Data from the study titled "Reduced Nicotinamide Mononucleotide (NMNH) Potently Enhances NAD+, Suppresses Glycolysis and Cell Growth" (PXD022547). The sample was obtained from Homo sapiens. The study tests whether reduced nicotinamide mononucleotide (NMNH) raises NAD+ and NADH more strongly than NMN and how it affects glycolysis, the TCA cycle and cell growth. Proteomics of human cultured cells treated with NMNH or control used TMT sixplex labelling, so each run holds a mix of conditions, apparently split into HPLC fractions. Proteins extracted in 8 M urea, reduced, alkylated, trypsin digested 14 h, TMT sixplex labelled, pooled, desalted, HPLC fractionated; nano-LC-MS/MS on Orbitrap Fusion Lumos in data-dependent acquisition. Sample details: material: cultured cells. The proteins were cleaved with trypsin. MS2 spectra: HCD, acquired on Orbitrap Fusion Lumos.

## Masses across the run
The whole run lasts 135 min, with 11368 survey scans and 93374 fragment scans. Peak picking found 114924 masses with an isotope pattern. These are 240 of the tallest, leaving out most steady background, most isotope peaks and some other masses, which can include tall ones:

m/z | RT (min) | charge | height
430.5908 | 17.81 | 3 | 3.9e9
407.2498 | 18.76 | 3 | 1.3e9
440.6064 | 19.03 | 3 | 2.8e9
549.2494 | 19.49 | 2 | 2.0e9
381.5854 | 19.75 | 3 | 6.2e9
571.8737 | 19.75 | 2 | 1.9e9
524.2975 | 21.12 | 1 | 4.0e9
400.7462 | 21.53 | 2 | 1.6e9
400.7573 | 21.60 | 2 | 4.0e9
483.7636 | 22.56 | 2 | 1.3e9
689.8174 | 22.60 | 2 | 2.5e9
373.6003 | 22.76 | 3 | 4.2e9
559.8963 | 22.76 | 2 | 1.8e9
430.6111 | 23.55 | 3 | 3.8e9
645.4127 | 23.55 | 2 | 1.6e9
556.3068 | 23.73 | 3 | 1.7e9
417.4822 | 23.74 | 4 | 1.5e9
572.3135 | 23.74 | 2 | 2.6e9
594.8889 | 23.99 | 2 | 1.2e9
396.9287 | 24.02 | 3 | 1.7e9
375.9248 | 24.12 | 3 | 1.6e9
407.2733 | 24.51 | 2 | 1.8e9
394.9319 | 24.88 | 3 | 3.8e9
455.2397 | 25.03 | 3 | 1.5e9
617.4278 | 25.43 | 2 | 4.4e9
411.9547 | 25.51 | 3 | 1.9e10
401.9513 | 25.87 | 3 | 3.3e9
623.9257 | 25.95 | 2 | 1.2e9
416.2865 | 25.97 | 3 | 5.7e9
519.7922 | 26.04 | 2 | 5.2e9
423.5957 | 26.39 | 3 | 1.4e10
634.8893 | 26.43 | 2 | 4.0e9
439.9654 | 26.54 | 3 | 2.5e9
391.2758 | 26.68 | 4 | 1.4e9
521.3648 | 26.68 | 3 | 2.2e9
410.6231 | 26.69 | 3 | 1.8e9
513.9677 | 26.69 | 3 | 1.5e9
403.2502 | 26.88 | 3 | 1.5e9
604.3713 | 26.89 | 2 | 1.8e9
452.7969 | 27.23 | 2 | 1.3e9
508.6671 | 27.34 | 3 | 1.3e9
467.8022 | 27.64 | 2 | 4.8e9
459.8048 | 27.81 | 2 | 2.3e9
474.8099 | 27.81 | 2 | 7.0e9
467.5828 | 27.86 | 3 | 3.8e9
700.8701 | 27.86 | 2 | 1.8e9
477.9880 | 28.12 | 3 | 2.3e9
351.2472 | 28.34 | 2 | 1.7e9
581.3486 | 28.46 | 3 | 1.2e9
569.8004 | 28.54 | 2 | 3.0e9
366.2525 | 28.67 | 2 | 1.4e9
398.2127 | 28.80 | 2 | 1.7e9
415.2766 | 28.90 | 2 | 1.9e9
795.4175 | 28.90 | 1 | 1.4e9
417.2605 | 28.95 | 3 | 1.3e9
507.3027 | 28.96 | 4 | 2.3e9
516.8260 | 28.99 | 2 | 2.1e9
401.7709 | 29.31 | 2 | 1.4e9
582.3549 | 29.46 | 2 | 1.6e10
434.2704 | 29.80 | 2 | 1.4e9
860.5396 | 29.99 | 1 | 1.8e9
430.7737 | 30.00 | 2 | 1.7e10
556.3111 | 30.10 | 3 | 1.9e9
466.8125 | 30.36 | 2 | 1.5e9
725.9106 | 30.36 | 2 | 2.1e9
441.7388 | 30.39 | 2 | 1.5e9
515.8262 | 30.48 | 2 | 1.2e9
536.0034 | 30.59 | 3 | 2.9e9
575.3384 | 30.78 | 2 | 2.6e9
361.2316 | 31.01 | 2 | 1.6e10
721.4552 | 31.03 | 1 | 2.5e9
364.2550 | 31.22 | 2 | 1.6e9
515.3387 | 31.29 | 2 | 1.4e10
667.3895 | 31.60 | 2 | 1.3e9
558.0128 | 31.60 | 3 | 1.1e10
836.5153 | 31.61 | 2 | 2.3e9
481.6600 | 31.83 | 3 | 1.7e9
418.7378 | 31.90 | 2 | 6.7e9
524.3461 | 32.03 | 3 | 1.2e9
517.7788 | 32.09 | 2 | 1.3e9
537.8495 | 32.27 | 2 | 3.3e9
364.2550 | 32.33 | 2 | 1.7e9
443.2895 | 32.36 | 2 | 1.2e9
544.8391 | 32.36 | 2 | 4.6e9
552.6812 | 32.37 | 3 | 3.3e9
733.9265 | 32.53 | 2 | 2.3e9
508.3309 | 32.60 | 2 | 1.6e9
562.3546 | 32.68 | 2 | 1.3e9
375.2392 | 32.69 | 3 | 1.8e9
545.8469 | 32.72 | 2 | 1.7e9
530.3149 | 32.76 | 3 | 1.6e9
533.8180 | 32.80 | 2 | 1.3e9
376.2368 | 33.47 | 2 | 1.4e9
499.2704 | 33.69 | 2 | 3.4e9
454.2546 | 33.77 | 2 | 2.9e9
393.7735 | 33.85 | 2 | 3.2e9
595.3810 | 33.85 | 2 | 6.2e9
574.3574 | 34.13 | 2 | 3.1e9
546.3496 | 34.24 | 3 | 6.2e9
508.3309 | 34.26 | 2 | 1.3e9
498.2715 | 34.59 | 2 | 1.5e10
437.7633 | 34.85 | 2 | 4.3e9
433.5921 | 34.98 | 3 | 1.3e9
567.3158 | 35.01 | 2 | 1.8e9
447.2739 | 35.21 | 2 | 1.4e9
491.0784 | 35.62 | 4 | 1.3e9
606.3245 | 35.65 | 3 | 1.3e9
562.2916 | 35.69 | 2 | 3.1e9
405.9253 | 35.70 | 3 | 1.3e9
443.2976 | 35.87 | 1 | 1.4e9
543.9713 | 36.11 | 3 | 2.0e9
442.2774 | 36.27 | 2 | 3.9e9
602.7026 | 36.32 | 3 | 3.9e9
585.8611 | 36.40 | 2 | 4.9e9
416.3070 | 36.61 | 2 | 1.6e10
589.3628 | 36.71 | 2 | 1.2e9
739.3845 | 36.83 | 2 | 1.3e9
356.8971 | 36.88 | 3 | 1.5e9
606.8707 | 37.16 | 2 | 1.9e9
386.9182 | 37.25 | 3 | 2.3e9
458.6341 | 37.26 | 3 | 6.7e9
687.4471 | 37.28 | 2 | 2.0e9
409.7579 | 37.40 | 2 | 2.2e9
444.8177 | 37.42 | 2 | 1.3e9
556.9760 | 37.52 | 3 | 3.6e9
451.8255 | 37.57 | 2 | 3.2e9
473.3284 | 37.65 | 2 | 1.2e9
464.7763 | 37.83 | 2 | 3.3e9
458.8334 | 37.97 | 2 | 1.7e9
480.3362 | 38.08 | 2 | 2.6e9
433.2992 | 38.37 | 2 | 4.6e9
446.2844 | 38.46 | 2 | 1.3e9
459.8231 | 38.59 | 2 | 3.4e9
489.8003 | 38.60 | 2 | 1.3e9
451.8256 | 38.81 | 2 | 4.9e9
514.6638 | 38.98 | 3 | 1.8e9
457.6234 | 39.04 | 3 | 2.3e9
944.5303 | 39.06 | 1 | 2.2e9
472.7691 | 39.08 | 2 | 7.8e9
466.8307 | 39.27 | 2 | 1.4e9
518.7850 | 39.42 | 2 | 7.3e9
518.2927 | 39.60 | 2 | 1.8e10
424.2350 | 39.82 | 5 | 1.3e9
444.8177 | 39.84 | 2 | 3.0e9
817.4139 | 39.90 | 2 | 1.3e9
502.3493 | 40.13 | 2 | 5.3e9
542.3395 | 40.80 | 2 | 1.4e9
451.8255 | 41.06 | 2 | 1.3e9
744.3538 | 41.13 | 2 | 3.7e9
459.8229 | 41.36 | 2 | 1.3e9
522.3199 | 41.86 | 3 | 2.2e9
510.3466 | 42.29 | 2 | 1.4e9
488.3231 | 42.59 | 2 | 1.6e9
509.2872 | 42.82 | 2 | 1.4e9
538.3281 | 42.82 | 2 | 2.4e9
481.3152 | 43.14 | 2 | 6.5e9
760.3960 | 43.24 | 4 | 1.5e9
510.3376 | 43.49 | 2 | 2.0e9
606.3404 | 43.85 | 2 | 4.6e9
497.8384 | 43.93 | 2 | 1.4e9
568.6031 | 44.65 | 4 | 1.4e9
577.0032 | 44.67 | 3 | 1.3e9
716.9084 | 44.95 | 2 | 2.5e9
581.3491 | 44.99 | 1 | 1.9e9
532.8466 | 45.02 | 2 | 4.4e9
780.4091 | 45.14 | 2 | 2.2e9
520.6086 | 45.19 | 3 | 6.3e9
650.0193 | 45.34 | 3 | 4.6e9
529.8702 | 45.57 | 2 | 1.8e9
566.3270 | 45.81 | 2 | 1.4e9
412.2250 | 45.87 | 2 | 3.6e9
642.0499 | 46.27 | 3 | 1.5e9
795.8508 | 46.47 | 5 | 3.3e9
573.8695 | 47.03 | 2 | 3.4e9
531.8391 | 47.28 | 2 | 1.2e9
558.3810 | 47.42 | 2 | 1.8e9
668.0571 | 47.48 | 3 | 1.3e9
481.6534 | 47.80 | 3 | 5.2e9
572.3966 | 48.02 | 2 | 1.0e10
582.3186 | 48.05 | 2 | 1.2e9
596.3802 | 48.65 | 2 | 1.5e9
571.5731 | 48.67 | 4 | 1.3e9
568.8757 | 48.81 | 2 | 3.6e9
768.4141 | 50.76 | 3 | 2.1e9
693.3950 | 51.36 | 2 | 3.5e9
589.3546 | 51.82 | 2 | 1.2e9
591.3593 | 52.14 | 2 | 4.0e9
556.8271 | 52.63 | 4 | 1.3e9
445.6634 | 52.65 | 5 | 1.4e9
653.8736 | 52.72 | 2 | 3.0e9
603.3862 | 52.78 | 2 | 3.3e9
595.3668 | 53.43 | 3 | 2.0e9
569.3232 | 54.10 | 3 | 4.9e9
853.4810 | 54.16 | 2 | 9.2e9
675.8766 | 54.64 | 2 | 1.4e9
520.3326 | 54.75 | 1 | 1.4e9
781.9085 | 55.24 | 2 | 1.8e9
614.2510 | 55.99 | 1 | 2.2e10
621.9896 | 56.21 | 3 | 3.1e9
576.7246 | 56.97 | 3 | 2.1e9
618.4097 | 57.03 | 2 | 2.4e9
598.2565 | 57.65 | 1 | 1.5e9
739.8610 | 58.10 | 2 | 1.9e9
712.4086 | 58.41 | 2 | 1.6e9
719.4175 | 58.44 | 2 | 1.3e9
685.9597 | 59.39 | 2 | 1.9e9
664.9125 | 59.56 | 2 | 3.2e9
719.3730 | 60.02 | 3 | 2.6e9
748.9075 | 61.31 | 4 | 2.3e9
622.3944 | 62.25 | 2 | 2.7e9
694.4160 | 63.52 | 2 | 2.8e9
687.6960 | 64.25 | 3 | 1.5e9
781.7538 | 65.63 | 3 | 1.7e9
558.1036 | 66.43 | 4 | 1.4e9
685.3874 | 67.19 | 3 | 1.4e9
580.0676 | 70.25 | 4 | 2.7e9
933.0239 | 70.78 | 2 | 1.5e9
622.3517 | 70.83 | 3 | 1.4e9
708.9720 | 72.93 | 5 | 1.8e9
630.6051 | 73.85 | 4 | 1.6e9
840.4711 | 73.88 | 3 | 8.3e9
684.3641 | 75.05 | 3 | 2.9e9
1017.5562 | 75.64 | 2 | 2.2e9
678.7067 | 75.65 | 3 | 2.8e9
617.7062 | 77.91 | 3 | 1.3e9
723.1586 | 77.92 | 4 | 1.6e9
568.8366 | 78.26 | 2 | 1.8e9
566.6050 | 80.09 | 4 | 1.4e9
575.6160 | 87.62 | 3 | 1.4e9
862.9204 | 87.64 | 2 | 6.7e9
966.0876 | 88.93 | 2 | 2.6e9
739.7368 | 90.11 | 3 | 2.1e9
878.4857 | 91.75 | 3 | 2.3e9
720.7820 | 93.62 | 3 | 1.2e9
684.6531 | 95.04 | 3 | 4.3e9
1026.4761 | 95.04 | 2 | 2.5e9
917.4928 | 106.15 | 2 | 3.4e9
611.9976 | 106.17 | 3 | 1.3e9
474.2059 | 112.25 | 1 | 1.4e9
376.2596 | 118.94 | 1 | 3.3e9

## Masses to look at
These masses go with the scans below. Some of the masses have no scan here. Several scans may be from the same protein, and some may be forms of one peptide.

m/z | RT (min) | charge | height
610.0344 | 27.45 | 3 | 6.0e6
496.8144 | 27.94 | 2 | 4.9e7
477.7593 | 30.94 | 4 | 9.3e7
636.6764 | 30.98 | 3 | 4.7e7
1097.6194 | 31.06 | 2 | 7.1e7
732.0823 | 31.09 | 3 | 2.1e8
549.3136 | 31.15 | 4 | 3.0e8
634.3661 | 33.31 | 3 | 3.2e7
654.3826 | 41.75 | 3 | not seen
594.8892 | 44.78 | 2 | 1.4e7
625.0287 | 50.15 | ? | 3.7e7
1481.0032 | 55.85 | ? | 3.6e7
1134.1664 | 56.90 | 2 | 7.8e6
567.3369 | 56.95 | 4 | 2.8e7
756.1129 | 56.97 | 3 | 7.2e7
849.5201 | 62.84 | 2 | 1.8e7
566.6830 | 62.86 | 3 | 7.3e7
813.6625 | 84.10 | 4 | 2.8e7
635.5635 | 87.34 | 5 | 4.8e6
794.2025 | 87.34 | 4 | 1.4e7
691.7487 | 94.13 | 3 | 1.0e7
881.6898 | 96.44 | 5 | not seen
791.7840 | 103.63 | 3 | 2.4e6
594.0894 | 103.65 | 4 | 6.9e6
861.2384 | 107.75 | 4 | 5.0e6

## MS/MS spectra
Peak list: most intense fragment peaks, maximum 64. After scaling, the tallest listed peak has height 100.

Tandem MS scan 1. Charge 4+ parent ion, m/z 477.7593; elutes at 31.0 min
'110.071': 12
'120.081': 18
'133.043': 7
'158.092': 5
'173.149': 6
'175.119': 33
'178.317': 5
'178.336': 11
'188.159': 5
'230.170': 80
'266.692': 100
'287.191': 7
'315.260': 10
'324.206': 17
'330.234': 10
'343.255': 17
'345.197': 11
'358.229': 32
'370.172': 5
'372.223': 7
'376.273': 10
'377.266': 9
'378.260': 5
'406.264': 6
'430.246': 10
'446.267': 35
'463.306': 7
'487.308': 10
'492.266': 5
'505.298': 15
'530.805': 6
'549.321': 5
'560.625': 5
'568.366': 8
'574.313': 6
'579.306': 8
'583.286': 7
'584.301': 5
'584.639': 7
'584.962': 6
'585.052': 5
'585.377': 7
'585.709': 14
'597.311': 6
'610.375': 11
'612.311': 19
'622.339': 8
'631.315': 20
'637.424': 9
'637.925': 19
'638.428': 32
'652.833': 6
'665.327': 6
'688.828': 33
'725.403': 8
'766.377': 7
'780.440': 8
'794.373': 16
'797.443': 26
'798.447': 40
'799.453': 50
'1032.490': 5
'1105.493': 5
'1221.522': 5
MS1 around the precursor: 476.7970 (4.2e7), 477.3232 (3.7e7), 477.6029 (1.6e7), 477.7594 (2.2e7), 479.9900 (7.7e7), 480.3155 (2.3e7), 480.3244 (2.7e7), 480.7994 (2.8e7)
Marked peaks:
ion	m/z
y1 +R	175.12
y2 2+ +K[+229.1629]	266.69
y3 2+ +D	324.21
y5 2+ +PD	430.25
y7 3+ +VR	372.22
b1 +[+229.1629]-G	287.19
b2 +A	358.23
b3 +F	505.30
b4 +C[+57.0215]	665.33
b5 +E	794.37
b9 2+	631.32
b10 2+ +D	688.83
y1-NH3	158.09
y7-NH3 2+	549.32
a2	330.23
a5	766.38
F immonium	120.08
C(cam) immonium	133.04
tag ion	230.17
Candidate: [+229.1629]-GAFC[+57.0215]EVRPDDK[+229.1629]R
Probability correct: 0.99
Close rivals: none in contention
From: Protein O-GlcNAcase (OGA, O60502)

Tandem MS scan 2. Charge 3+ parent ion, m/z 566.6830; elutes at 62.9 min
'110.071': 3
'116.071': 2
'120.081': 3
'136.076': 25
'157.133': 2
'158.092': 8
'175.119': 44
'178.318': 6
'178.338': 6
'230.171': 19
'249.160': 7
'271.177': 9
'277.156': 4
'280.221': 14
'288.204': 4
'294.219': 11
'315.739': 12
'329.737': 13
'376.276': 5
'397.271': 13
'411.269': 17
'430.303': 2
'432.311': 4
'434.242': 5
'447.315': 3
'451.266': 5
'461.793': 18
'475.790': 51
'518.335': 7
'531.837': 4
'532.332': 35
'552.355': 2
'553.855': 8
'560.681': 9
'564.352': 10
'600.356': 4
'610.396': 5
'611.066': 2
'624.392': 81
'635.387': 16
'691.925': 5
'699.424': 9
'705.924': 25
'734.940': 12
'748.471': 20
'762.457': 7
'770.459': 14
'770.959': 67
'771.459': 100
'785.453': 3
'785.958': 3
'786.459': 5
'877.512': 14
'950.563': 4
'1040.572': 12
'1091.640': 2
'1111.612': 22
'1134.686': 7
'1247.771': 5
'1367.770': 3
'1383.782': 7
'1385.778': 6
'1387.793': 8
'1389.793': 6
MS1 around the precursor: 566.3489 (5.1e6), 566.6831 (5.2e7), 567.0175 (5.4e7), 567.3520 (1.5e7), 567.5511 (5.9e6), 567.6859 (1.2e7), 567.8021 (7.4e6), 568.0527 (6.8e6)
Marked peaks:
ion	m/z
y1 +R	175.12
y2 +L	288.20
y3 +Y	451.27
y4 +L	564.35
y5 +A	635.39
y6 +L	748.47
y7 +E	877.51
y8 +Y	1040.57
y9 +A	1111.61
b1 2+ +[+229.1629]-K[+229.1629]	294.22
b2 2+ +A	329.74
b3 2+ +Y	411.27
b4 +E	950.56
b4 2+	475.79
b5 2+ +L	532.33
b6 +A	1134.69
b7 +L	1247.77
b7 2+	624.39
b8 2+ +Y	705.92
b9 2+ +L	762.46
y1-NH3	158.09
y2-NH3	271.18
y3-NH3	434.24
precursor-H2O 3+	560.68
int LY-CO	249.16
int LY	277.16
Y immonium	136.08
tag ion	230.17
Candidate: [+229.1629]-K[+229.1629]AYELALYLR
Probability correct: 0.99
Close rivals: none in contention
From: Isoform IIb of Profilin-2 (PFN2, P35080-2)

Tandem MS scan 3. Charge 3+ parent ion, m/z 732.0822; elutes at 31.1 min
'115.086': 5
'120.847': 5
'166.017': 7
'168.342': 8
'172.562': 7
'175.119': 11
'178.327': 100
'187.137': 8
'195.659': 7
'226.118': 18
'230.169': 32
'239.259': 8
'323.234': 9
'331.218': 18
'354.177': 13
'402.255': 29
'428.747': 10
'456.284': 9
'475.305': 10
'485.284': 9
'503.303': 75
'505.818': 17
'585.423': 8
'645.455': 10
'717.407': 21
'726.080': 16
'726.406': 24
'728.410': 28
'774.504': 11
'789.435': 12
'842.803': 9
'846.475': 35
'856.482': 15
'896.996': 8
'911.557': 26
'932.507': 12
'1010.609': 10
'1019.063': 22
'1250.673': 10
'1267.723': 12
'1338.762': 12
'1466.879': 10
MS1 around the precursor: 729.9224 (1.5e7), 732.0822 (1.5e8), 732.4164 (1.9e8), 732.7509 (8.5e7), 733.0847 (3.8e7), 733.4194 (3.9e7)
Marked peaks:
ion	m/z
y1 +R	175.12
y3 +K[+229.1629]L	645.46
y3 2+	323.23
y4 +E	774.50
y5 +H	911.56
y5 2+	456.28
y6 2+ +V	505.82
y8 +QE	1267.72
y9 +A	1338.76
y12 2+ +PQQ	846.48
y13 2+ +T	897.00
y14 2+ +A	932.51
b1 +[+229.1629]-T	331.22
b2 +A	402.26
b3 +T	503.30
b5 +PQ	728.41
b6 +Q	856.48
y11-NH3 2+	789.44
b3-H2O	485.28
a3	475.31
precursor-H2O 3+	726.08
precursor-NH3 3+	726.41
int PQ	226.12
int PQQ	354.18
tag ion	230.17
Candidate: [+229.1629]-TATPQQAQEVHEK[+229.1629]LR
Probability correct: 0.99
Close rivals: none in contention
From: Triosephosphate isomerase (TPI1, P60174)

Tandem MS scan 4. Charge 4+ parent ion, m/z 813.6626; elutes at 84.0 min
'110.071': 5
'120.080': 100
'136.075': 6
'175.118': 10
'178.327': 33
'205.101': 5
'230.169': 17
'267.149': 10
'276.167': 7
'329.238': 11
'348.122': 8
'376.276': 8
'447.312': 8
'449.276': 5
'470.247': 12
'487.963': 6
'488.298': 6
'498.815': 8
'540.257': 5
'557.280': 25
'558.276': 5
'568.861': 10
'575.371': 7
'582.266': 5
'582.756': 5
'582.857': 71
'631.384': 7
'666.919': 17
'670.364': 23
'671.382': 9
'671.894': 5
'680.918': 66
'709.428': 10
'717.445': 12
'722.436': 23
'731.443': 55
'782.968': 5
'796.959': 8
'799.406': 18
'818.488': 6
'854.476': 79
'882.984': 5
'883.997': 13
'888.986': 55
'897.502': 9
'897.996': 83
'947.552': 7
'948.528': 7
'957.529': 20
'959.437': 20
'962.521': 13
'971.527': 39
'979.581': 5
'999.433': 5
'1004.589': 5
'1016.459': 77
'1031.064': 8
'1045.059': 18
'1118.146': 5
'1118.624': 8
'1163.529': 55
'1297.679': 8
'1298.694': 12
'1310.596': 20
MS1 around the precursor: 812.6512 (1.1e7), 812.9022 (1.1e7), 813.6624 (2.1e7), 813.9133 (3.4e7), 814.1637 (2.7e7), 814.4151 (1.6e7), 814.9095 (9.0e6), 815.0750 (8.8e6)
Marked peaks:
ion	m/z
y1 +R	175.12
y2 +T	276.17
y4 +GH	470.25
y5 +S	557.28
y6 +L	670.36
y7 +E	799.41
y8 +C[+57.0215]	959.44
y9 +G	1016.46
y10 +F	1163.53
y10 2+	582.27
y11 +F	1310.60
b8 2+	449.28
b9 2+ +V	498.82
b11 2+ +PA	582.86
b12 2+ +P	631.38
b13 2+ +V	680.92
b14 2+ +T	731.44
b15 2+ +M	796.96
b16 2+ +D	854.48
b17 2+ +S	898.00
b18 2+ +F	971.53
b19 2+ +F	1045.06
y5-NH3	540.26
y9-NH3	999.43
b9-NH3	979.58
b14-H2O 2+	722.44
b17-H2O 2+	888.99
b18-H2O 2+	962.52
int TMD	348.12
H immonium	110.07
F immonium	120.08
tag ion	230.17
Candidate: [+229.1629]-AGGVGGLRVPAPVTMDSFFFGC[+57.0215]ELSGHTR
Probability correct: 0.99
Close rivals: none in contention
From: Nucleoplasmin-3 (NPM3, O75607)

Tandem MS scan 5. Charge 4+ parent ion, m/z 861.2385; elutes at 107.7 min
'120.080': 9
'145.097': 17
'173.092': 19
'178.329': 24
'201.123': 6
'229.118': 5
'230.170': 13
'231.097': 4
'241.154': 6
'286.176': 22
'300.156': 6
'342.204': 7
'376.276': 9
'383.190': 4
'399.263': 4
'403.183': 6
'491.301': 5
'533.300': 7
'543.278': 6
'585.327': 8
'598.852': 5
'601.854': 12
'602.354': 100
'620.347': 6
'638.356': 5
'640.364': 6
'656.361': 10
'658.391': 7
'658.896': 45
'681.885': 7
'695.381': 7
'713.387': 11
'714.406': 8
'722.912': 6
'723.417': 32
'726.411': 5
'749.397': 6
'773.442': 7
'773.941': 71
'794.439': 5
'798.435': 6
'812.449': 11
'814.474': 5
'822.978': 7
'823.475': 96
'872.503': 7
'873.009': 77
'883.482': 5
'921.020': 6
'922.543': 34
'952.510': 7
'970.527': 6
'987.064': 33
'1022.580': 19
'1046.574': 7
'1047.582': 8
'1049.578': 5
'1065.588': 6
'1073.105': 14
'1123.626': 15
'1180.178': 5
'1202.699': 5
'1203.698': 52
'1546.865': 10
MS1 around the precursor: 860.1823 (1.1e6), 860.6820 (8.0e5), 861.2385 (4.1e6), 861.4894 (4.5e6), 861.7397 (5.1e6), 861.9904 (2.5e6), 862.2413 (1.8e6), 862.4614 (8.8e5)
Marked peaks:
ion	m/z
y1 +K[+229.1629]	376.28
y12 2+	822.98
y25 3+	1047.58
b4	658.39
b6 +QP	883.48
b7 +S	970.53
y12-NH3 2+	814.47
b4-H2O	640.36
b7-H2O	952.51
b8-H2O	1065.59
tag ion	230.17
y12 2+ isotope	823.48
Candidate: [+229.1629]-AM[+15.9949]PLQPSILREVSEEHNLLPQPPRSK[+229.1629] selected as M+1
Probability correct: 0.40
Close rivals: none in contention
From: DNA polymerase delta subunit 2 (POLD2, P49005), if the peptide is right

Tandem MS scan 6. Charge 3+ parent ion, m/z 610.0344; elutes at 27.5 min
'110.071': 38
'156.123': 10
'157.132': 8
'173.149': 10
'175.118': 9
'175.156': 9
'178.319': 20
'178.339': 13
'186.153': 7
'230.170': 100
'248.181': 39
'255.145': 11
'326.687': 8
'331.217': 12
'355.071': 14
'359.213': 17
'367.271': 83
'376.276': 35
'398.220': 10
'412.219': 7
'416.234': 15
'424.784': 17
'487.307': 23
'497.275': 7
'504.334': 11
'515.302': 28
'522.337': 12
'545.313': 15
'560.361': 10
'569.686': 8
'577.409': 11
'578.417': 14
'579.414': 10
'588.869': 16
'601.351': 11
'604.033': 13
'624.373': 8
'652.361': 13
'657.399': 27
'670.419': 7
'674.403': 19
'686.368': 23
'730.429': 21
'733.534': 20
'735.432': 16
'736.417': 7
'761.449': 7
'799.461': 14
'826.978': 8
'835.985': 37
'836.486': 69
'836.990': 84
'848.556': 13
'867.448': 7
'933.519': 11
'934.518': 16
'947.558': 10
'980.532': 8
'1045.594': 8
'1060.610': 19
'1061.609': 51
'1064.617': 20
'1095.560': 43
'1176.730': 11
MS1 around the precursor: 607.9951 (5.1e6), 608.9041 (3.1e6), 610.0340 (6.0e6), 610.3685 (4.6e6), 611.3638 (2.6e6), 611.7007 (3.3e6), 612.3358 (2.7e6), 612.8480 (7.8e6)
Marked peaks:
ion	m/z
y1 +K[+229.1629]	376.28
y2 +K[+229.1629]	733.53
y2 2+	367.27
y3 +N[+0.9840]	848.56
y3 2+	424.78
y6 2+ +GTL	560.36
y7 +G	1176.73
y7 2+	588.87
y8 2+ +H	657.40
y10 2+ +GV	735.43
b1 +[+229.1629]-E	359.21
b2 +G	416.23
b3 +V	515.30
b4 +H	652.36
b4 2+	326.69
b7 +GGT	867.45
b8 +L	980.53
b9 +N[+0.9840]	1095.56
b2-H2O	398.22
a1	331.22
a3	487.31
precursor-H2O 3+	604.03
H immonium	110.07
tag ion	230.17
Candidate: [+229.1629]-EGVHGGTLN[+0.9840]K[+229.1629]K[+229.1629]
Probability correct: 0.99
Close rivals: none in contention
From: Isoform IIb of Profilin-2 (PFN2, P35080-2)

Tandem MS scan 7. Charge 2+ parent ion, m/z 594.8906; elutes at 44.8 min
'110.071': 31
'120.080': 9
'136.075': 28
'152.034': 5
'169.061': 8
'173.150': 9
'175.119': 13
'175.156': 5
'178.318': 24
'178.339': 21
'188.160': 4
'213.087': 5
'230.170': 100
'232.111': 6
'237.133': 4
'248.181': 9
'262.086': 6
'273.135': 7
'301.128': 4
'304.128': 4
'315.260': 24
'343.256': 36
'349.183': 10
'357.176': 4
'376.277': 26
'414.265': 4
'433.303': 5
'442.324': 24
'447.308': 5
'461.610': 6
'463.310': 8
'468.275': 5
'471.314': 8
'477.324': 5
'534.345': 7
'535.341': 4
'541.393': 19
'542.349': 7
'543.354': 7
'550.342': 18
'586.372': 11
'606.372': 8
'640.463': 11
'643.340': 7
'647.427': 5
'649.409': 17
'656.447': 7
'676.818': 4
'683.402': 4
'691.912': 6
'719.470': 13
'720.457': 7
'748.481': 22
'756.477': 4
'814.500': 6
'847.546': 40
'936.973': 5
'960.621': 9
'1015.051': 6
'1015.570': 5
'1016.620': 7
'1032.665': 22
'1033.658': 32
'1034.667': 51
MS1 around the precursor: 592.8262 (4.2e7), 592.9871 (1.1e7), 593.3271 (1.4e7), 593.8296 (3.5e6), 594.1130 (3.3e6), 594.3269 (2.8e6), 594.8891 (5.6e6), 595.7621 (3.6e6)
Marked peaks:
ion	m/z
y1 +K[+229.1629]	376.28
y2 +G	433.30
y3 +T	534.35
y4 +I	647.43
b1 +[+229.1629]-I	343.26
b2 +Q	471.31
b3 +A	542.35
b5 +IT	756.48
a1	315.26
precursor-NH3 2+	586.37
tag ion	230.17
Candidate: [+229.1629]-IQAITGK[+229.1629]
Probability correct: 0.50
Close rivals: [+229.1629]-LQALTGK[+229.1629], probability 0.50
From: Bromodomain adjacent to zinc finger domain protein 2A (BAZ2A, Q9UIF9) (or a close relative)

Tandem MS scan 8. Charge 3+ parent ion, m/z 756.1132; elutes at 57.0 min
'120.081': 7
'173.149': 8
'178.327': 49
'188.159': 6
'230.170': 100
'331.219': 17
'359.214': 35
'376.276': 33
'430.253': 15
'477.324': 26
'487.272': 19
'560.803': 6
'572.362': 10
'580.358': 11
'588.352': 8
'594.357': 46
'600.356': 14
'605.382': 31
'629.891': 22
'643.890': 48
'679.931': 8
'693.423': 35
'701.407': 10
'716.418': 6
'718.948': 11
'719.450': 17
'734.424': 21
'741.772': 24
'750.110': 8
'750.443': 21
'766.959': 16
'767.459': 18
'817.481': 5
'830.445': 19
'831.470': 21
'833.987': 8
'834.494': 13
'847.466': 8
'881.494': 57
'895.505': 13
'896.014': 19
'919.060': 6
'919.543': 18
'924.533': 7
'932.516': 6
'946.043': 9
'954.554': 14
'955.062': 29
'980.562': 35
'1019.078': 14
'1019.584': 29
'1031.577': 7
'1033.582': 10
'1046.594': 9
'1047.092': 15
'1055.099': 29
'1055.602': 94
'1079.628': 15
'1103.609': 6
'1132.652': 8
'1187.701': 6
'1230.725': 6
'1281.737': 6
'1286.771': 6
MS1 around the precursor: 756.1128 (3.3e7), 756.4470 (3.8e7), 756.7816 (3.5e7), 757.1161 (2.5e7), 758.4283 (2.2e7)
Marked peaks:
ion	m/z
y1 +K[+229.1629]	376.28
y2 +T	477.32
y3 +Q	605.38
y4 +E	734.42
y5 +F	881.49
y6 +V	980.56
y7 +V	1079.63
y8 2+ +K[+229.1629]	718.95
y10 2+ +TE	833.99
y13 2+ +AGI	954.55
b1 +[+229.1629]-E	359.21
b2 +A	430.25
b3 +G	487.27
b4 +I	600.36
b5 +T	701.41
b6 +E	830.45
b7 +K[+229.1629]	1187.70
b7 2+	594.36
b8 +V	1286.77
b8 2+	643.89
b9 2+ +V	693.42
b10 2+ +F	766.96
b11 2+ +E	831.47
b12 2+ +Q	895.51
b13 2+ +T	946.04
y3-NH3	588.35
y4-H2O	716.42
a1	331.22
a4	572.36
precursor-H2O 3+	750.11
precursor-NH3 3+	750.44
F immonium	120.08
tag ion	230.17
y8 2+ isotope	719.45
b10 2+ isotope	767.46
y10 2+ isotope	834.49
b12 2+ isotope	896.01
y13 2+ isotope	955.06
Candidate: [+229.1629]-EAGITEK[+229.1629]VVFEQTK[+229.1629]
Probability correct: 0.99
Close rivals: none in contention
From: Triosephosphate isomerase (TPI1, P60174)

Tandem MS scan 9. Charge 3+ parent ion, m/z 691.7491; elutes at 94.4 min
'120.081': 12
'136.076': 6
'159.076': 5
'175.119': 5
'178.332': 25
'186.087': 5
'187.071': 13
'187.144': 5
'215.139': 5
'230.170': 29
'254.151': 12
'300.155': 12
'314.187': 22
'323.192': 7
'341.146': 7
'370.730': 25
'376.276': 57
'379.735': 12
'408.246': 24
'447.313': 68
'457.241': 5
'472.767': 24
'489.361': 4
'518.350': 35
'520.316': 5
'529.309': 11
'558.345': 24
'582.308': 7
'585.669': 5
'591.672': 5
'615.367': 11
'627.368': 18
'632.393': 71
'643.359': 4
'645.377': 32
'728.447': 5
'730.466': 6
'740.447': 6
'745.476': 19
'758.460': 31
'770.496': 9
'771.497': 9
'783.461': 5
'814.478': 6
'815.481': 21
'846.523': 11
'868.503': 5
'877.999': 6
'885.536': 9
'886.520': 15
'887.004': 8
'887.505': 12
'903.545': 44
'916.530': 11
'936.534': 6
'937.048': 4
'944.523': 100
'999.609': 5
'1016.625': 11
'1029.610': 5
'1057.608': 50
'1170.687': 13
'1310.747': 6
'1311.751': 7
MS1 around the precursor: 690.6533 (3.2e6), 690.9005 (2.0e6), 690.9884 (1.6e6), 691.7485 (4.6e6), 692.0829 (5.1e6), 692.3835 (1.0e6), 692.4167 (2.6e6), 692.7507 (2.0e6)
Marked peaks:
ion	m/z
y1 +K[+229.1629]	376.28
y2 +A	447.31
y3 +A	518.35
y4 +N	632.39
y5 +L	745.48
y6 +T	846.52
y7 +G	903.55
y8 +I	1016.63
b2 +[+229.1629]-K[+72.0211]Q	558.35
b3 +S	645.38
b3 2+	323.19
b4 +L	758.46
b4 2+	379.74
b5 +G	815.48
b5 2+	408.25
b6 +E	944.52
b6 2+	472.77
b7 +L	1057.61
b7 2+	529.31
b8 +I	1170.69
y4-NH3	615.37
y5-NH3	728.45
y7-H2O	885.54
y7-NH3	886.52
y8-NH3	999.61
b3-H2O	627.37
b3-H2O 2+	314.19
b4-H2O	740.45
b4-H2O 2+	370.73
b10-H2O	1310.75
a4	730.47
a6	916.53
a7	1029.61
int GT	159.08
int NA	186.09
int GE	187.07
int TL-CO	187.14
int TL	215.14
int LGE	300.16
tag ion	230.17
b10-H2O isotope	1311.75
Candidate: [+229.1629]-K[+72.0211]QSLGELIGTLNAAK[+229.1629]
Probability correct: 0.75
Close rivals: none in contention
From: Triosephosphate isomerase (TPI1, P60174), if the peptide is right

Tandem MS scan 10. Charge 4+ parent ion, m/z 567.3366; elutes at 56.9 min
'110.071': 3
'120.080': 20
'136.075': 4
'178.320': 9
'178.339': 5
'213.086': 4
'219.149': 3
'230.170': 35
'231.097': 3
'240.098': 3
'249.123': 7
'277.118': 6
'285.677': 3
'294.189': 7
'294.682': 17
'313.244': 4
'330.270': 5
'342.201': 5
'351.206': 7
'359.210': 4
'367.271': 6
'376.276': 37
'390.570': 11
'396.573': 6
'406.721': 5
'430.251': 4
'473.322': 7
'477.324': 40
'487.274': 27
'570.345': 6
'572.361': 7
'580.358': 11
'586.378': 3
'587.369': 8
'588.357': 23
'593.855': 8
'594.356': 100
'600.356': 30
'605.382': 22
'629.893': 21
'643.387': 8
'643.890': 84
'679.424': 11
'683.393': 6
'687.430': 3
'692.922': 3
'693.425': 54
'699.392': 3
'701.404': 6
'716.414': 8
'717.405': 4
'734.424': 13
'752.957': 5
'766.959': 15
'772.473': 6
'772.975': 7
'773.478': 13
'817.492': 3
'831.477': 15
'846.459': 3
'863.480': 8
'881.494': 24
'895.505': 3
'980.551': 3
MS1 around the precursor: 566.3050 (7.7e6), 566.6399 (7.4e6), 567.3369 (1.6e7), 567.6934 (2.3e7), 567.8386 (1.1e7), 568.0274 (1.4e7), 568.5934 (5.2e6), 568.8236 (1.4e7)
Same neutral mass as scan 8, at another charge and at about the same time. The peaks in common include that scan's b10 2+, b11 2+, b12 2+, y1, y2, y3, y4 and y5.
Marked peaks:
ion	m/z
y1 +K[+229.1629]	376.28
y2 +T	477.32
y3 +Q	605.38
y4 +E	734.42
y5 +F	881.49
b1 +[+229.1629]-E	359.21
b2 +A	430.25
b3 +G	487.27
b4 +I	600.36
b5 +T	701.40
b7 2+ +EK[+229.1629]	594.36
b8 2+ +V	643.89
b9 2+ +V	693.43
b10 2+ +F	766.96
b11 2+ +E	831.48
b12 2+ +Q	895.51
y3-H2O	587.37
y3-NH3	588.36
y3-H2O 2+	294.19
y3-NH3 2+	294.68
y4-H2O	716.41
y4-NH3	717.41
y5-H2O	863.48
b5-H2O	683.39
a4	572.36
int TE-H2O	213.09
int TE	231.10
int FE-CO	249.12
int FE	277.12
int EK[+229.1629]V	586.38
F immonium	120.08
tag ion	230.17
Candidate: [+229.1629]-EAGITEK[+229.1629]VVFEQTK[+229.1629]
Probability correct: 0.99
Close rivals: none in contention
From: Triosephosphate isomerase (TPI1, P60174)

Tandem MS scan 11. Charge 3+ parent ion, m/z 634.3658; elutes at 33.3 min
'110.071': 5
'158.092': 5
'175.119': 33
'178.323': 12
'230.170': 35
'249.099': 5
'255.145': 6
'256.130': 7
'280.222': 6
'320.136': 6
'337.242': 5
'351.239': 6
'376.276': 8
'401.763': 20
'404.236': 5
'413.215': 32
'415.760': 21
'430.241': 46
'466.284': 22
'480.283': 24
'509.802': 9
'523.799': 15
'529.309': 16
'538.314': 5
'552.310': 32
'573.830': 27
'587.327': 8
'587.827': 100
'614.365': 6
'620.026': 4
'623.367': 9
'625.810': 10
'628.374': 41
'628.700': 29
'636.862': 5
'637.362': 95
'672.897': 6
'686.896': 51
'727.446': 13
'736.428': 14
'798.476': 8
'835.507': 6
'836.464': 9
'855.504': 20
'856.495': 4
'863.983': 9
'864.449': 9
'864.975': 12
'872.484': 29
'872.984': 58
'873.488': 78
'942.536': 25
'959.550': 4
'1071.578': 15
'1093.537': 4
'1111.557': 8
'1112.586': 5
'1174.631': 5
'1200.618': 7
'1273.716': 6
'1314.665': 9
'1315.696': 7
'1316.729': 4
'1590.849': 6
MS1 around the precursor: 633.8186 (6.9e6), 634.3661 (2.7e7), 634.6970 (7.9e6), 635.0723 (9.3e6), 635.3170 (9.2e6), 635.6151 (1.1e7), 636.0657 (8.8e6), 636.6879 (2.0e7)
Marked peaks:
ion	m/z
y1 +R	175.12
y4 +PGT	430.24
y5 +V	529.31
y6 +V	628.37
y7 +V	727.45
y8 +A	798.48
y9 +G	855.50
y10 +S	942.54
y11 +E	1071.58
y12 +E	1200.62
y13 +N	1314.67
b2 2+ +[+229.1629]-K[+229.1629]N	351.24
b3 2+ +E	415.76
b4 +E	959.55
b4 2+	480.28
b5 2+ +S	523.80
b6 2+ +G	552.31
b7 2+ +A	587.83
b8 +V	1273.72
b8 2+	637.36
b9 2+ +V	686.90
b10 2+ +V	736.43
b13 2+ +PGT	863.98
y1-NH3	158.09
y4-NH3	413.22
int PGT	256.13
tag ion	230.17
Candidate: [+229.1629]-K[+229.1629]NEESGAVVVPGTR
Probability correct: 0.99
Close rivals: none in contention
From: Exonuclease 1 (EXO1, Q9UQ84)

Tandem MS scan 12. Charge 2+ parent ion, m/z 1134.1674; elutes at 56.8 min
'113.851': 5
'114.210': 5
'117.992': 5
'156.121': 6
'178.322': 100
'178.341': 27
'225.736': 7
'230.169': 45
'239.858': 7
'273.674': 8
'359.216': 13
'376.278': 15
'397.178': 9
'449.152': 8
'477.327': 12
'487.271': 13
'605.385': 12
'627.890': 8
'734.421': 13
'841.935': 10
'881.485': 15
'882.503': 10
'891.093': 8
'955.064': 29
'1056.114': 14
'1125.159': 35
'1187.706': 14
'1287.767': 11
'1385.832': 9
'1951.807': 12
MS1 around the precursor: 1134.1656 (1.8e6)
Marked peaks:
ion	m/z
y1 +K[+229.1629]	376.28
y2 +T	477.33
y3 +Q	605.39
y4 +E	734.42
y5 +F	881.49
b1 +[+229.1629]-E	359.22
b3 +AG	487.27
b7	1187.71
b9 +VV	1385.83
precursor-NH3 2+	1125.16
tag ion	230.17
Candidate: [+229.1629]-EAGITEK[+229.1629]VVFEQTK[+229.1629] selected as M+1
Probability correct: 0.99
Close rivals: none in contention
From: Triosephosphate isomerase (TPI1, P60174)

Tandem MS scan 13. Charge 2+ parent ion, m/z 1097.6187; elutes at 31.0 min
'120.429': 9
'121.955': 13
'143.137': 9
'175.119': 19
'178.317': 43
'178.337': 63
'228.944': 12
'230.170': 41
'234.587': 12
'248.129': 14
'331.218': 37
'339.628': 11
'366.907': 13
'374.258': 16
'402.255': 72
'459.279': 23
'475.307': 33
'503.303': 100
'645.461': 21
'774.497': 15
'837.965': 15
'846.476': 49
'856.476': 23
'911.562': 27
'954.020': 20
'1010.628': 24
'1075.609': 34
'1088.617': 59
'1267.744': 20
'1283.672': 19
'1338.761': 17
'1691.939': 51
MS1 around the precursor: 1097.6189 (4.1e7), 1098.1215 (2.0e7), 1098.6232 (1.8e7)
Same neutral mass as scan 3, in a different charge state and at about the same time. Recurring here: that scan's b6, y1, y3, y4, y5, y8, y9 and y12 2+.
Marked peaks:
ion	m/z
y1 +R	175.12
y3 +K[+229.1629]L	645.46
y4 +E	774.50
y5 +H	911.56
y6 +V	1010.63
y8 +QE	1267.74
y9 +A	1338.76
y12 +PQQ	1691.94
y12 2+	846.48
b1 +[+229.1629]-T	331.22
b2 +A	402.26
b3 +T	503.30
b6 +PQQ	856.48
b10	1283.67
b13 2+ +HEK[+229.1629]	954.02
y12-NH3 2+	837.97
a2	374.26
a3	475.31
precursor-H2O 2+	1088.62
tag ion	230.17
Candidate: [+229.1629]-TATPQQAQEVHEK[+229.1629]LR
Probability correct: 0.99
Close rivals: none in contention
From: Triosephosphate isomerase (TPI1, P60174)

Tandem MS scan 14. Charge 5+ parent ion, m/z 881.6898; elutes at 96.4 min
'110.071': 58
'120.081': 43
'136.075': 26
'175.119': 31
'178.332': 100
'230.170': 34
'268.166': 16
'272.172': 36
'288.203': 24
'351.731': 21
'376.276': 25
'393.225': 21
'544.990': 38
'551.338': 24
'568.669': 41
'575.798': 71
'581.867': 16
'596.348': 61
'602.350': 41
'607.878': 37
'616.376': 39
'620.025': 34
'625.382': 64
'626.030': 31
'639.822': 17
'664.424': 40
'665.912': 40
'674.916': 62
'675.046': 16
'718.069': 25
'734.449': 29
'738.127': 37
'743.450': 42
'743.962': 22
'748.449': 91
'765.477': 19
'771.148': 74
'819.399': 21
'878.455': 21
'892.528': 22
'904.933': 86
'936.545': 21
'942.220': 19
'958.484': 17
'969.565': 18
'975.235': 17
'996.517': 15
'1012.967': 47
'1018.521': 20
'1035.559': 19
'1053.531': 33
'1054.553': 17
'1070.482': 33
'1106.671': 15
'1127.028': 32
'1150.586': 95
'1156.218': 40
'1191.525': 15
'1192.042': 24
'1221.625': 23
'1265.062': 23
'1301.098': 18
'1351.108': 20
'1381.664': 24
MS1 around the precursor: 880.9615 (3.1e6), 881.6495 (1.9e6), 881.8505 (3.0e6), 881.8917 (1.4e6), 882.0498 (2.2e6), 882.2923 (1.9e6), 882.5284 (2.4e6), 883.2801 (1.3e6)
Marked peaks:
ion	m/z
y1 +R	175.12
y3 +FA	393.23
y9	1053.53
y10 +P	1150.59
y10 2+	575.80
y11 +A	1221.63
y12 +C[+57.0215]	1381.66
b6 2+	551.34
b7 2+ +L	607.88
b8 2+ +I	664.42
b10 2+ +GT	743.45
b13 2+ +LNA	892.53
b15 2+ +AK[+229.1629]	1106.67
b15 3+	738.13
b16 2+ +V	1156.22
b16 3+	771.15
b21 3+	942.22
b22 3+ +V	975.24
b10-H2O 2+	734.45
int VPA	268.17
F immonium	120.08
Y immonium	136.08
tag ion	230.17
Candidate: [+229.1629]-K[+229.1629]QSLGELIGTLNAAK[+229.1629]VPADTEVVC[+57.0215]APPTAYIDFAR selected as M+1
Probability correct: 0.90
Close rivals: none in contention
From: Triosephosphate isomerase (TPI1, P60174)

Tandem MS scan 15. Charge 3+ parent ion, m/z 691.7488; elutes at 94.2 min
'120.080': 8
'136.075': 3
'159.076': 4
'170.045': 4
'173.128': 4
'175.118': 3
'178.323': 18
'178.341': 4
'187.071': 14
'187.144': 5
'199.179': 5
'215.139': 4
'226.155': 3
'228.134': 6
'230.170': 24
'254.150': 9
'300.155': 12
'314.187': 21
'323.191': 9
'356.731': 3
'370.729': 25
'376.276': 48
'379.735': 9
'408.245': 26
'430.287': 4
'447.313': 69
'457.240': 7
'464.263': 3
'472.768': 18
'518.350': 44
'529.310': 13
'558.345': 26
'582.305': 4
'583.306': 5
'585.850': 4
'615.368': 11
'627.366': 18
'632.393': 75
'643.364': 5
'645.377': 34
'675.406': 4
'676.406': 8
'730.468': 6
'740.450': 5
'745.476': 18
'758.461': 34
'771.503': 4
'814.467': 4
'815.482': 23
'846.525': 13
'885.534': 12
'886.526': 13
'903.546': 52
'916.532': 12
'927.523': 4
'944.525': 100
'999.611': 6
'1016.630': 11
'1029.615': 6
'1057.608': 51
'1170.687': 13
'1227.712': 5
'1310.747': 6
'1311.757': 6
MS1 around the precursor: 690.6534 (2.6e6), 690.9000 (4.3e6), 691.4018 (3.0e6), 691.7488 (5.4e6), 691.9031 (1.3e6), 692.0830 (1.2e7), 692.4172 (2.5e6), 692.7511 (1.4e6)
Marked peaks:
ion	m/z
y1 +K[+229.1629]	376.28
y2 +A	447.31
y3 +A	518.35
y4 +N	632.39
y5 +L	745.48
y6 +T	846.53
y7 +G	903.55
y8 +I	1016.63
b1 +[+229.1629]-K[+72.0211]	430.29
b2 +Q	558.35
b3 +S	645.38
b3 2+	323.19
b4 +L	758.46
b4 2+	379.74
b5 +G	815.48
b5 2+	408.25
b6 +E	944.53
b6 2+	472.77
b7 +L	1057.61
b7 2+	529.31
b8 +I	1170.69
b8 2+	585.85
b9 +G	1227.71
y4-NH3	615.37
y7-H2O	885.53
y7-NH3	886.53
y8-NH3	999.61
b3-H2O	627.37
b3-H2O 2+	314.19
b4-H2O	740.45
b4-H2O 2+	370.73
b10-H2O	1310.75
a4	730.47
a6	916.53
a7	1029.62
int GT	159.08
int GE	187.07
int TL-CO	187.14
int TL	215.14
int LN	228.13
int LGE	300.16
tag ion	230.17
b10-H2O isotope	1311.76
Candidate: [+229.1629]-K[+72.0211]QSLGELIGTLNAAK[+229.1629]
Probability correct: 0.75
Close rivals: none in contention
From: Triosephosphate isomerase (TPI1, P60174), if the peptide is right

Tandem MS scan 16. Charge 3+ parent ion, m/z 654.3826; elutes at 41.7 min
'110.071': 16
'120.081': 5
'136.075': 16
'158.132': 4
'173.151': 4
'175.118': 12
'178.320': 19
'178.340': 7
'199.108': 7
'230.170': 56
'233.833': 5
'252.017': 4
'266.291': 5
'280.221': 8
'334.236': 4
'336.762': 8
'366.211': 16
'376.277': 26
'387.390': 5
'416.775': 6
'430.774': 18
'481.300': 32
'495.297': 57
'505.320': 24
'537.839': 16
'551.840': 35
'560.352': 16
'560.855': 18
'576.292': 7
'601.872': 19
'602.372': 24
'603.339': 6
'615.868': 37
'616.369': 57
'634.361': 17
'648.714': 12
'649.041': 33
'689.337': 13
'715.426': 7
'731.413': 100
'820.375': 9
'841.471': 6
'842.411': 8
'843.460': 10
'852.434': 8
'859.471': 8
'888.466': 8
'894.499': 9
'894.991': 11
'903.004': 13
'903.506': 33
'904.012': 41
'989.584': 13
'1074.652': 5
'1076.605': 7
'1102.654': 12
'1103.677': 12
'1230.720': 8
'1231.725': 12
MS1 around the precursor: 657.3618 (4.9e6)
Marked peaks:
ion	m/z
y1 +K[+229.1629]	376.28
y2 +E	505.32
y3 +E	634.36
y4 +P	731.41
y4 2+	366.21
y5 +Q	859.47
b3 2+ +[+229.1629]-K[+229.1629]LC[+57.0215]	430.77
b4 +E	989.58
b4 2+	495.30
b5 2+ +L	551.84
b6 +Q	1230.72
b6 2+	615.87
precursor-NH3 3+	648.71
tag ion	230.17
Candidate: [+229.1629]-K[+229.1629]LC[+57.0215]ELQPEEK[+229.1629]
Probability correct: 0.99
Close rivals: none in contention
From: DNA polymerase delta subunit 2 (POLD2, P49005)

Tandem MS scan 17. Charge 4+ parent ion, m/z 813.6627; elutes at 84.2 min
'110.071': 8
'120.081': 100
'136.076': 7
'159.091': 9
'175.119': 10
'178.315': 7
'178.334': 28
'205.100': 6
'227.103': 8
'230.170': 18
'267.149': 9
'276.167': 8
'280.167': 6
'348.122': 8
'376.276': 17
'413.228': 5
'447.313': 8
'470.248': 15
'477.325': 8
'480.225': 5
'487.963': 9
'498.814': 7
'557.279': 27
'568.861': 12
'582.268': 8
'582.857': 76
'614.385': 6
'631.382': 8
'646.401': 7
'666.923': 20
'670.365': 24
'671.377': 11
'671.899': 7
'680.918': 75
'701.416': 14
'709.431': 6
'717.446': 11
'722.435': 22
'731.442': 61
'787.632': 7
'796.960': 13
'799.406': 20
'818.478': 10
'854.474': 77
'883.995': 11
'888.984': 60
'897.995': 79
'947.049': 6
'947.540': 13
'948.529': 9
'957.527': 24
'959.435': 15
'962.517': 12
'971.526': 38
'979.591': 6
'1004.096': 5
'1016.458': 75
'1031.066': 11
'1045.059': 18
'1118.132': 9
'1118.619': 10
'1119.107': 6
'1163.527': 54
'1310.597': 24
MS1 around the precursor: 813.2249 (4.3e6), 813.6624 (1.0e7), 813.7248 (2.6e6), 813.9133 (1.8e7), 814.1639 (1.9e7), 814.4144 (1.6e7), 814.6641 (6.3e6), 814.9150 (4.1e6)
The same precursor as scan 4 and at about the same time. The peaks in common include scan 4's y5, y6, y7, y8, y9, y10, y10 2+ and y11.
Marked peaks:
ion	m/z
y1 +R	175.12
y2 +T	276.17
y3 +H	413.23
y4 +G	470.25
y5 +S	557.28
y6 +L	670.37
y7 +E	799.41
y8 +C[+57.0215]	959.44
y8 2+	480.23
y9 +G	1016.46
y10 +F	1163.53
y10 2+	582.27
y11 +F	1310.60
b9 2+	498.81
b11 2+ +PA	582.86
b12 2+ +P	631.38
b13 2+ +V	680.92
b14 2+ +T	731.44
b15 2+ +M	796.96
b16 2+ +D	854.47
b17 2+ +S	898.00
b18 2+ +F	971.53
b19 2+ +F	1045.06
b9-NH3	979.59
b14-H2O 2+	722.44
b17-H2O 2+	888.98
b18-H2O 2+	962.52
int TMD	348.12
H immonium	110.07
F immonium	120.08
tag ion	230.17
Candidate: [+229.1629]-AGGVGGLRVPAPVTMDSFFFGC[+57.0215]ELSGHTR
Probability correct: 0.99
Close rivals: none in contention
From: Nucleoplasmin-3 (NPM3, O75607)

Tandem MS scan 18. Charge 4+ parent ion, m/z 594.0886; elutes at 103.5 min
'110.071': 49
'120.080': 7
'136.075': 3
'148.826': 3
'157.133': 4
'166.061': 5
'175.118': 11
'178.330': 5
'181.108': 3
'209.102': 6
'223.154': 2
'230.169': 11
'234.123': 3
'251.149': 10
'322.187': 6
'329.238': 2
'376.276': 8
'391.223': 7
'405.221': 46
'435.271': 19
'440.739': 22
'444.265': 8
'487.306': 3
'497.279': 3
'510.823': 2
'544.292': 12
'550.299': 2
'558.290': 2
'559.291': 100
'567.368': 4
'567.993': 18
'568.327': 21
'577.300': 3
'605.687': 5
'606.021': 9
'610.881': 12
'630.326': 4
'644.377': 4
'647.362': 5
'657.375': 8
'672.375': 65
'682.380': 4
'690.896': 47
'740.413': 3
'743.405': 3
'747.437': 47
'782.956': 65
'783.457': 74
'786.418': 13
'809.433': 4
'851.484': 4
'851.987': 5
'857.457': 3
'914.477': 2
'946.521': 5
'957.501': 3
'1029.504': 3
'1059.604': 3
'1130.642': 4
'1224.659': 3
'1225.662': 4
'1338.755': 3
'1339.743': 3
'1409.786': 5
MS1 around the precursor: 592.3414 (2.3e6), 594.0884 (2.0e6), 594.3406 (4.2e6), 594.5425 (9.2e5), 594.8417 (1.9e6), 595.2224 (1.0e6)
Marked peaks:
ion	m/z
y1 +R	175.12
y3 +FL	435.27
y4 +D	550.30
y6 2+ +LK[+229.1629]	510.82
y7 2+ +L	567.37
y8 2+ +S	610.88
y9 2+ +C[+57.0215]	690.90
y10 2+ +I	747.44
y11 2+ +A	782.96
y12 2+ +H	851.48
y12 3+	567.99
y13 3+ +I	605.69
b1 +[+229.1629]-V	329.24
b2 +D	444.27
b3 +D	559.29
b4 +I	672.38
b5 +H	809.43
b5 2+	405.22
b6 2+ +A	440.74
b7 2+ +I	497.28
b8 2+ +C[+57.0215]	577.30
a4	644.38
int HA-CO	181.11
int HA	209.10
int IH-CO	223.15
int IH	251.15
int IHA	322.19
H immonium	110.07
F immonium	120.08
tag ion	230.17
y12 3+ isotope	568.33
y13 3+ isotope	606.02
y11 2+ isotope	783.46
y12 2+ isotope	851.99
Candidate: [+229.1629]-VDDIHAIC[+57.0215]SLLK[+229.1629]DFLR
Probability correct: 0.99
Close rivals: none in contention
From: Rac GTPase-activating protein 1 (RACGAP1, Q9H0H5)

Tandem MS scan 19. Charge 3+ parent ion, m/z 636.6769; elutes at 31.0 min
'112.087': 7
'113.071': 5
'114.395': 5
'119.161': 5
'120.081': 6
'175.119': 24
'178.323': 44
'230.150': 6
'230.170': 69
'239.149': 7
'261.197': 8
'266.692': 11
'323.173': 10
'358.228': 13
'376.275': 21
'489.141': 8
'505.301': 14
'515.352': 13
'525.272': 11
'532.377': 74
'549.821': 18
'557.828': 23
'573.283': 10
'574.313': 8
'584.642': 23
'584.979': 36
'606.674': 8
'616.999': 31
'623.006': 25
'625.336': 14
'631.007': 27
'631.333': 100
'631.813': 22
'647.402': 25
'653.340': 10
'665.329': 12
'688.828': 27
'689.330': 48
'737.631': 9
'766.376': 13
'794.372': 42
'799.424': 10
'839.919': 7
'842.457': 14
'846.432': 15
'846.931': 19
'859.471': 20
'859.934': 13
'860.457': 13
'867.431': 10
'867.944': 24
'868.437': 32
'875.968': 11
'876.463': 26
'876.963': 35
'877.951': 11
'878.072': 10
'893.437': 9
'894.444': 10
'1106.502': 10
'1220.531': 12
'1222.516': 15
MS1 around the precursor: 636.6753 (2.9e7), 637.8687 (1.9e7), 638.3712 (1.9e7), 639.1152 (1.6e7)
The same neutral mass as scan 1, at another charge and at about the same time. The peaks in common include that scan's b2, b3, b4, b5, b10 2+, y1 and y2 2+.
Marked peaks:
ion	m/z
y1 +R	175.12
y2 +K[+229.1629]	532.38
y2 2+	266.69
y3 +D	647.40
y7 2+	557.83
b2 +[+229.1629]-GA	358.23
b3 +F	505.30
b4 +C[+57.0215]	665.33
b5 +E	794.37
b6 +V	893.44
b7 2+ +R	525.27
b10 2+ +PDD	688.83
y2-NH3	515.35
y5-NH3	842.46
a5	766.38
precursor-NH3 3+	631.01
R-NH3 immonium	112.09
F immonium	120.08
tag ion	230.17
b6 isotope	894.44
Candidate: [+229.1629]-GAFC[+57.0215]EVRPDDK[+229.1629]R
Probability correct: 0.99
Close rivals: none in contention
From: Protein O-GlcNAcase (OGA, O60502)

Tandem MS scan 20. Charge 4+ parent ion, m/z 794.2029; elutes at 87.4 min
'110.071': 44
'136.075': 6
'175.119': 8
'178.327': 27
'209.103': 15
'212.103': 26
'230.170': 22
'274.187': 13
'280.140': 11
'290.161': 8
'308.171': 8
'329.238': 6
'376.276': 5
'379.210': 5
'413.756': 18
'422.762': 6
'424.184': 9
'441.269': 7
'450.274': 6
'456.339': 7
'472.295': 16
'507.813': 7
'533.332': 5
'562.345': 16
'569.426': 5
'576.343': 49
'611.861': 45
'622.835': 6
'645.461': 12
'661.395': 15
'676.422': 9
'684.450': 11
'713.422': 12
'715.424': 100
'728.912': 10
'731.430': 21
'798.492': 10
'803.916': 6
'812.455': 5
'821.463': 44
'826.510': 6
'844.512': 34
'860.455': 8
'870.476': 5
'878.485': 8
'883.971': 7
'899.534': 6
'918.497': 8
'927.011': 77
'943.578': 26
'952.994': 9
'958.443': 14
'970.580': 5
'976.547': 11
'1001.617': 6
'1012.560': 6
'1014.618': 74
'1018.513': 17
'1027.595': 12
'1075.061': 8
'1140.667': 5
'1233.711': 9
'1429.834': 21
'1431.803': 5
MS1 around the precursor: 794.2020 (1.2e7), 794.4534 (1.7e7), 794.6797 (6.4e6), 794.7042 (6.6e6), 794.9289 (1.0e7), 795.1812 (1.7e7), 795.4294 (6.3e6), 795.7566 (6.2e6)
Marked peaks:
ion	m/z
y1 +R	175.12
y3 +IK[+229.1629]	645.46
y8	1233.71
y10 +PV	1429.83
y10 2+	715.42
y12 2+ +PD	821.46
y13 2+ +N	878.49
y14 2+ +P	927.01
y15 2+ +V	976.55
b1 +[+229.1629]-V	329.24
b3 +FG	533.33
b5 +PT	731.43
b6 +I	844.51
b7 +V	943.58
b8 +A	1014.62
b9 2+ +H	576.34
b10 2+ +A	611.86
b11 2+ +V	661.40
y12-H2O 2+	812.46
y14-NH3 2+	918.50
b5-H2O	713.42
b6-H2O	826.51
b18-H2O 2+	1012.56
int AH	209.10
int PN	212.10
int AHA	280.14
int VAH	308.17
int VAHA	379.21
int PNPD	424.18
H immonium	110.07
tag ion	230.17
Candidate: [+229.1629]-VFGPTIVAHAVPNPDPVTMLQDIK[+229.1629]R
Probability correct: 0.99
Close rivals: none in contention
From: Rac GTPase-activating protein 1 (RACGAP1, Q9H0H5)

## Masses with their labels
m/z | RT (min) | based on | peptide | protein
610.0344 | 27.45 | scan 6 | [+229.1629]-EGVHGGTLN[+0.9840]K[+229.1629]K[+229.1629] | PFN2
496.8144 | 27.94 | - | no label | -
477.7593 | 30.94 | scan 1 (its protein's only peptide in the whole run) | [+229.1629]-GAFC[+57.0215]EVRPDDK[+229.1629]R | OGA (rests on one peptide)
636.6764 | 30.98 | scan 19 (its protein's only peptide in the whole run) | [+229.1629]-GAFC[+57.0215]EVRPDDK[+229.1629]R | OGA (rests on one peptide)
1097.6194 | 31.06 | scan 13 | [+229.1629]-TATPQQAQEVHEK[+229.1629]LR | TPI1
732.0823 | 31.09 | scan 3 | [+229.1629]-TATPQQAQEVHEK[+229.1629]LR | TPI1
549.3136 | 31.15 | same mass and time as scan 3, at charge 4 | [+229.1629]-TATPQQAQEVHEK[+229.1629]LR | TPI1
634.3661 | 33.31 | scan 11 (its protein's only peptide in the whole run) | [+229.1629]-K[+229.1629]NEESGAVVVPGTR | EXO1 (rests on one peptide)
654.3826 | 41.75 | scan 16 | [+229.1629]-K[+229.1629]LC[+57.0215]ELQPEEK[+229.1629] | POLD2
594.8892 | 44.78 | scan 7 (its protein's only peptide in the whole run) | [+229.1629]-IQAITGK[+229.1629] (I or L uncertain) | BAZ2A (or a close relative) (rests on one peptide)
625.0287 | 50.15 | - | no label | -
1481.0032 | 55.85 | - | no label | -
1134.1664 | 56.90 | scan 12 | [+229.1629]-EAGITEK[+229.1629]VVFEQTK[+229.1629] selected as M+1 | TPI1
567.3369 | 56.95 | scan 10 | [+229.1629]-EAGITEK[+229.1629]VVFEQTK[+229.1629] | TPI1
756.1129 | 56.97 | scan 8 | [+229.1629]-EAGITEK[+229.1629]VVFEQTK[+229.1629] | TPI1
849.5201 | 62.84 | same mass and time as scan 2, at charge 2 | [+229.1629]-K[+229.1629]AYELALYLR | PFN2
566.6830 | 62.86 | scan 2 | [+229.1629]-K[+229.1629]AYELALYLR | PFN2
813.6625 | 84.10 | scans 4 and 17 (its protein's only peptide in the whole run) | [+229.1629]-AGGVGGLRVPAPVTMDSFFFGC[+57.0215]ELSGHTR | NPM3 (rests on one peptide)
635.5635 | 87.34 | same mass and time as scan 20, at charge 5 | [+229.1629]-VFGPTIVAHAVPNPDPVTMLQDIK[+229.1629]R | RACGAP1
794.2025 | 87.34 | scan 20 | [+229.1629]-VFGPTIVAHAVPNPDPVTMLQDIK[+229.1629]R | RACGAP1
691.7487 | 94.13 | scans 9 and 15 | [+229.1629]-K[+72.0211]QSLGELIGTLNAAK[+229.1629] (uncertain) | TPI1, if the peptide is right
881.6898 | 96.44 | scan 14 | [+229.1629]-K[+229.1629]QSLGELIGTLNAAK[+229.1629]VPADTEVVC[+57.0215]APPTAYIDFAR selected as M+1 | TPI1
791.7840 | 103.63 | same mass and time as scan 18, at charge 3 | [+229.1629]-VDDIHAIC[+57.0215]SLLK[+229.1629]DFLR | RACGAP1
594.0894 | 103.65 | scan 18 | [+229.1629]-VDDIHAIC[+57.0215]SLLK[+229.1629]DFLR | RACGAP1
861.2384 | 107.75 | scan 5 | [+229.1629]-AM[+15.9949]PLQPSILREVSEEHNLLPQPPRSK[+229.1629] selected as M+1 (only a guess) | POLD2, if the peptide is right

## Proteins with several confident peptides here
- Scans 2 and 6: 2 peptides of Isoform IIb of Profilin-2 (PFN2, P35080-2). These scans cover residues 117-136 of its 140 residues.
- Scans 3, 8, 10, 12, 13 and 14: 3 peptides of Triosephosphate isomerase (TPI1, P60174). These scans cover residues 19-53, 136-149 and 176-190 of its 249 residues. Scans 9 and 15 may belong here too.
- Scans 18 and 20: 2 peptides of Rac GTPase-activating protein 1 (RACGAP1, Q9H0H5). These scans cover residues 412-427 and 499-523 of its 632 residues.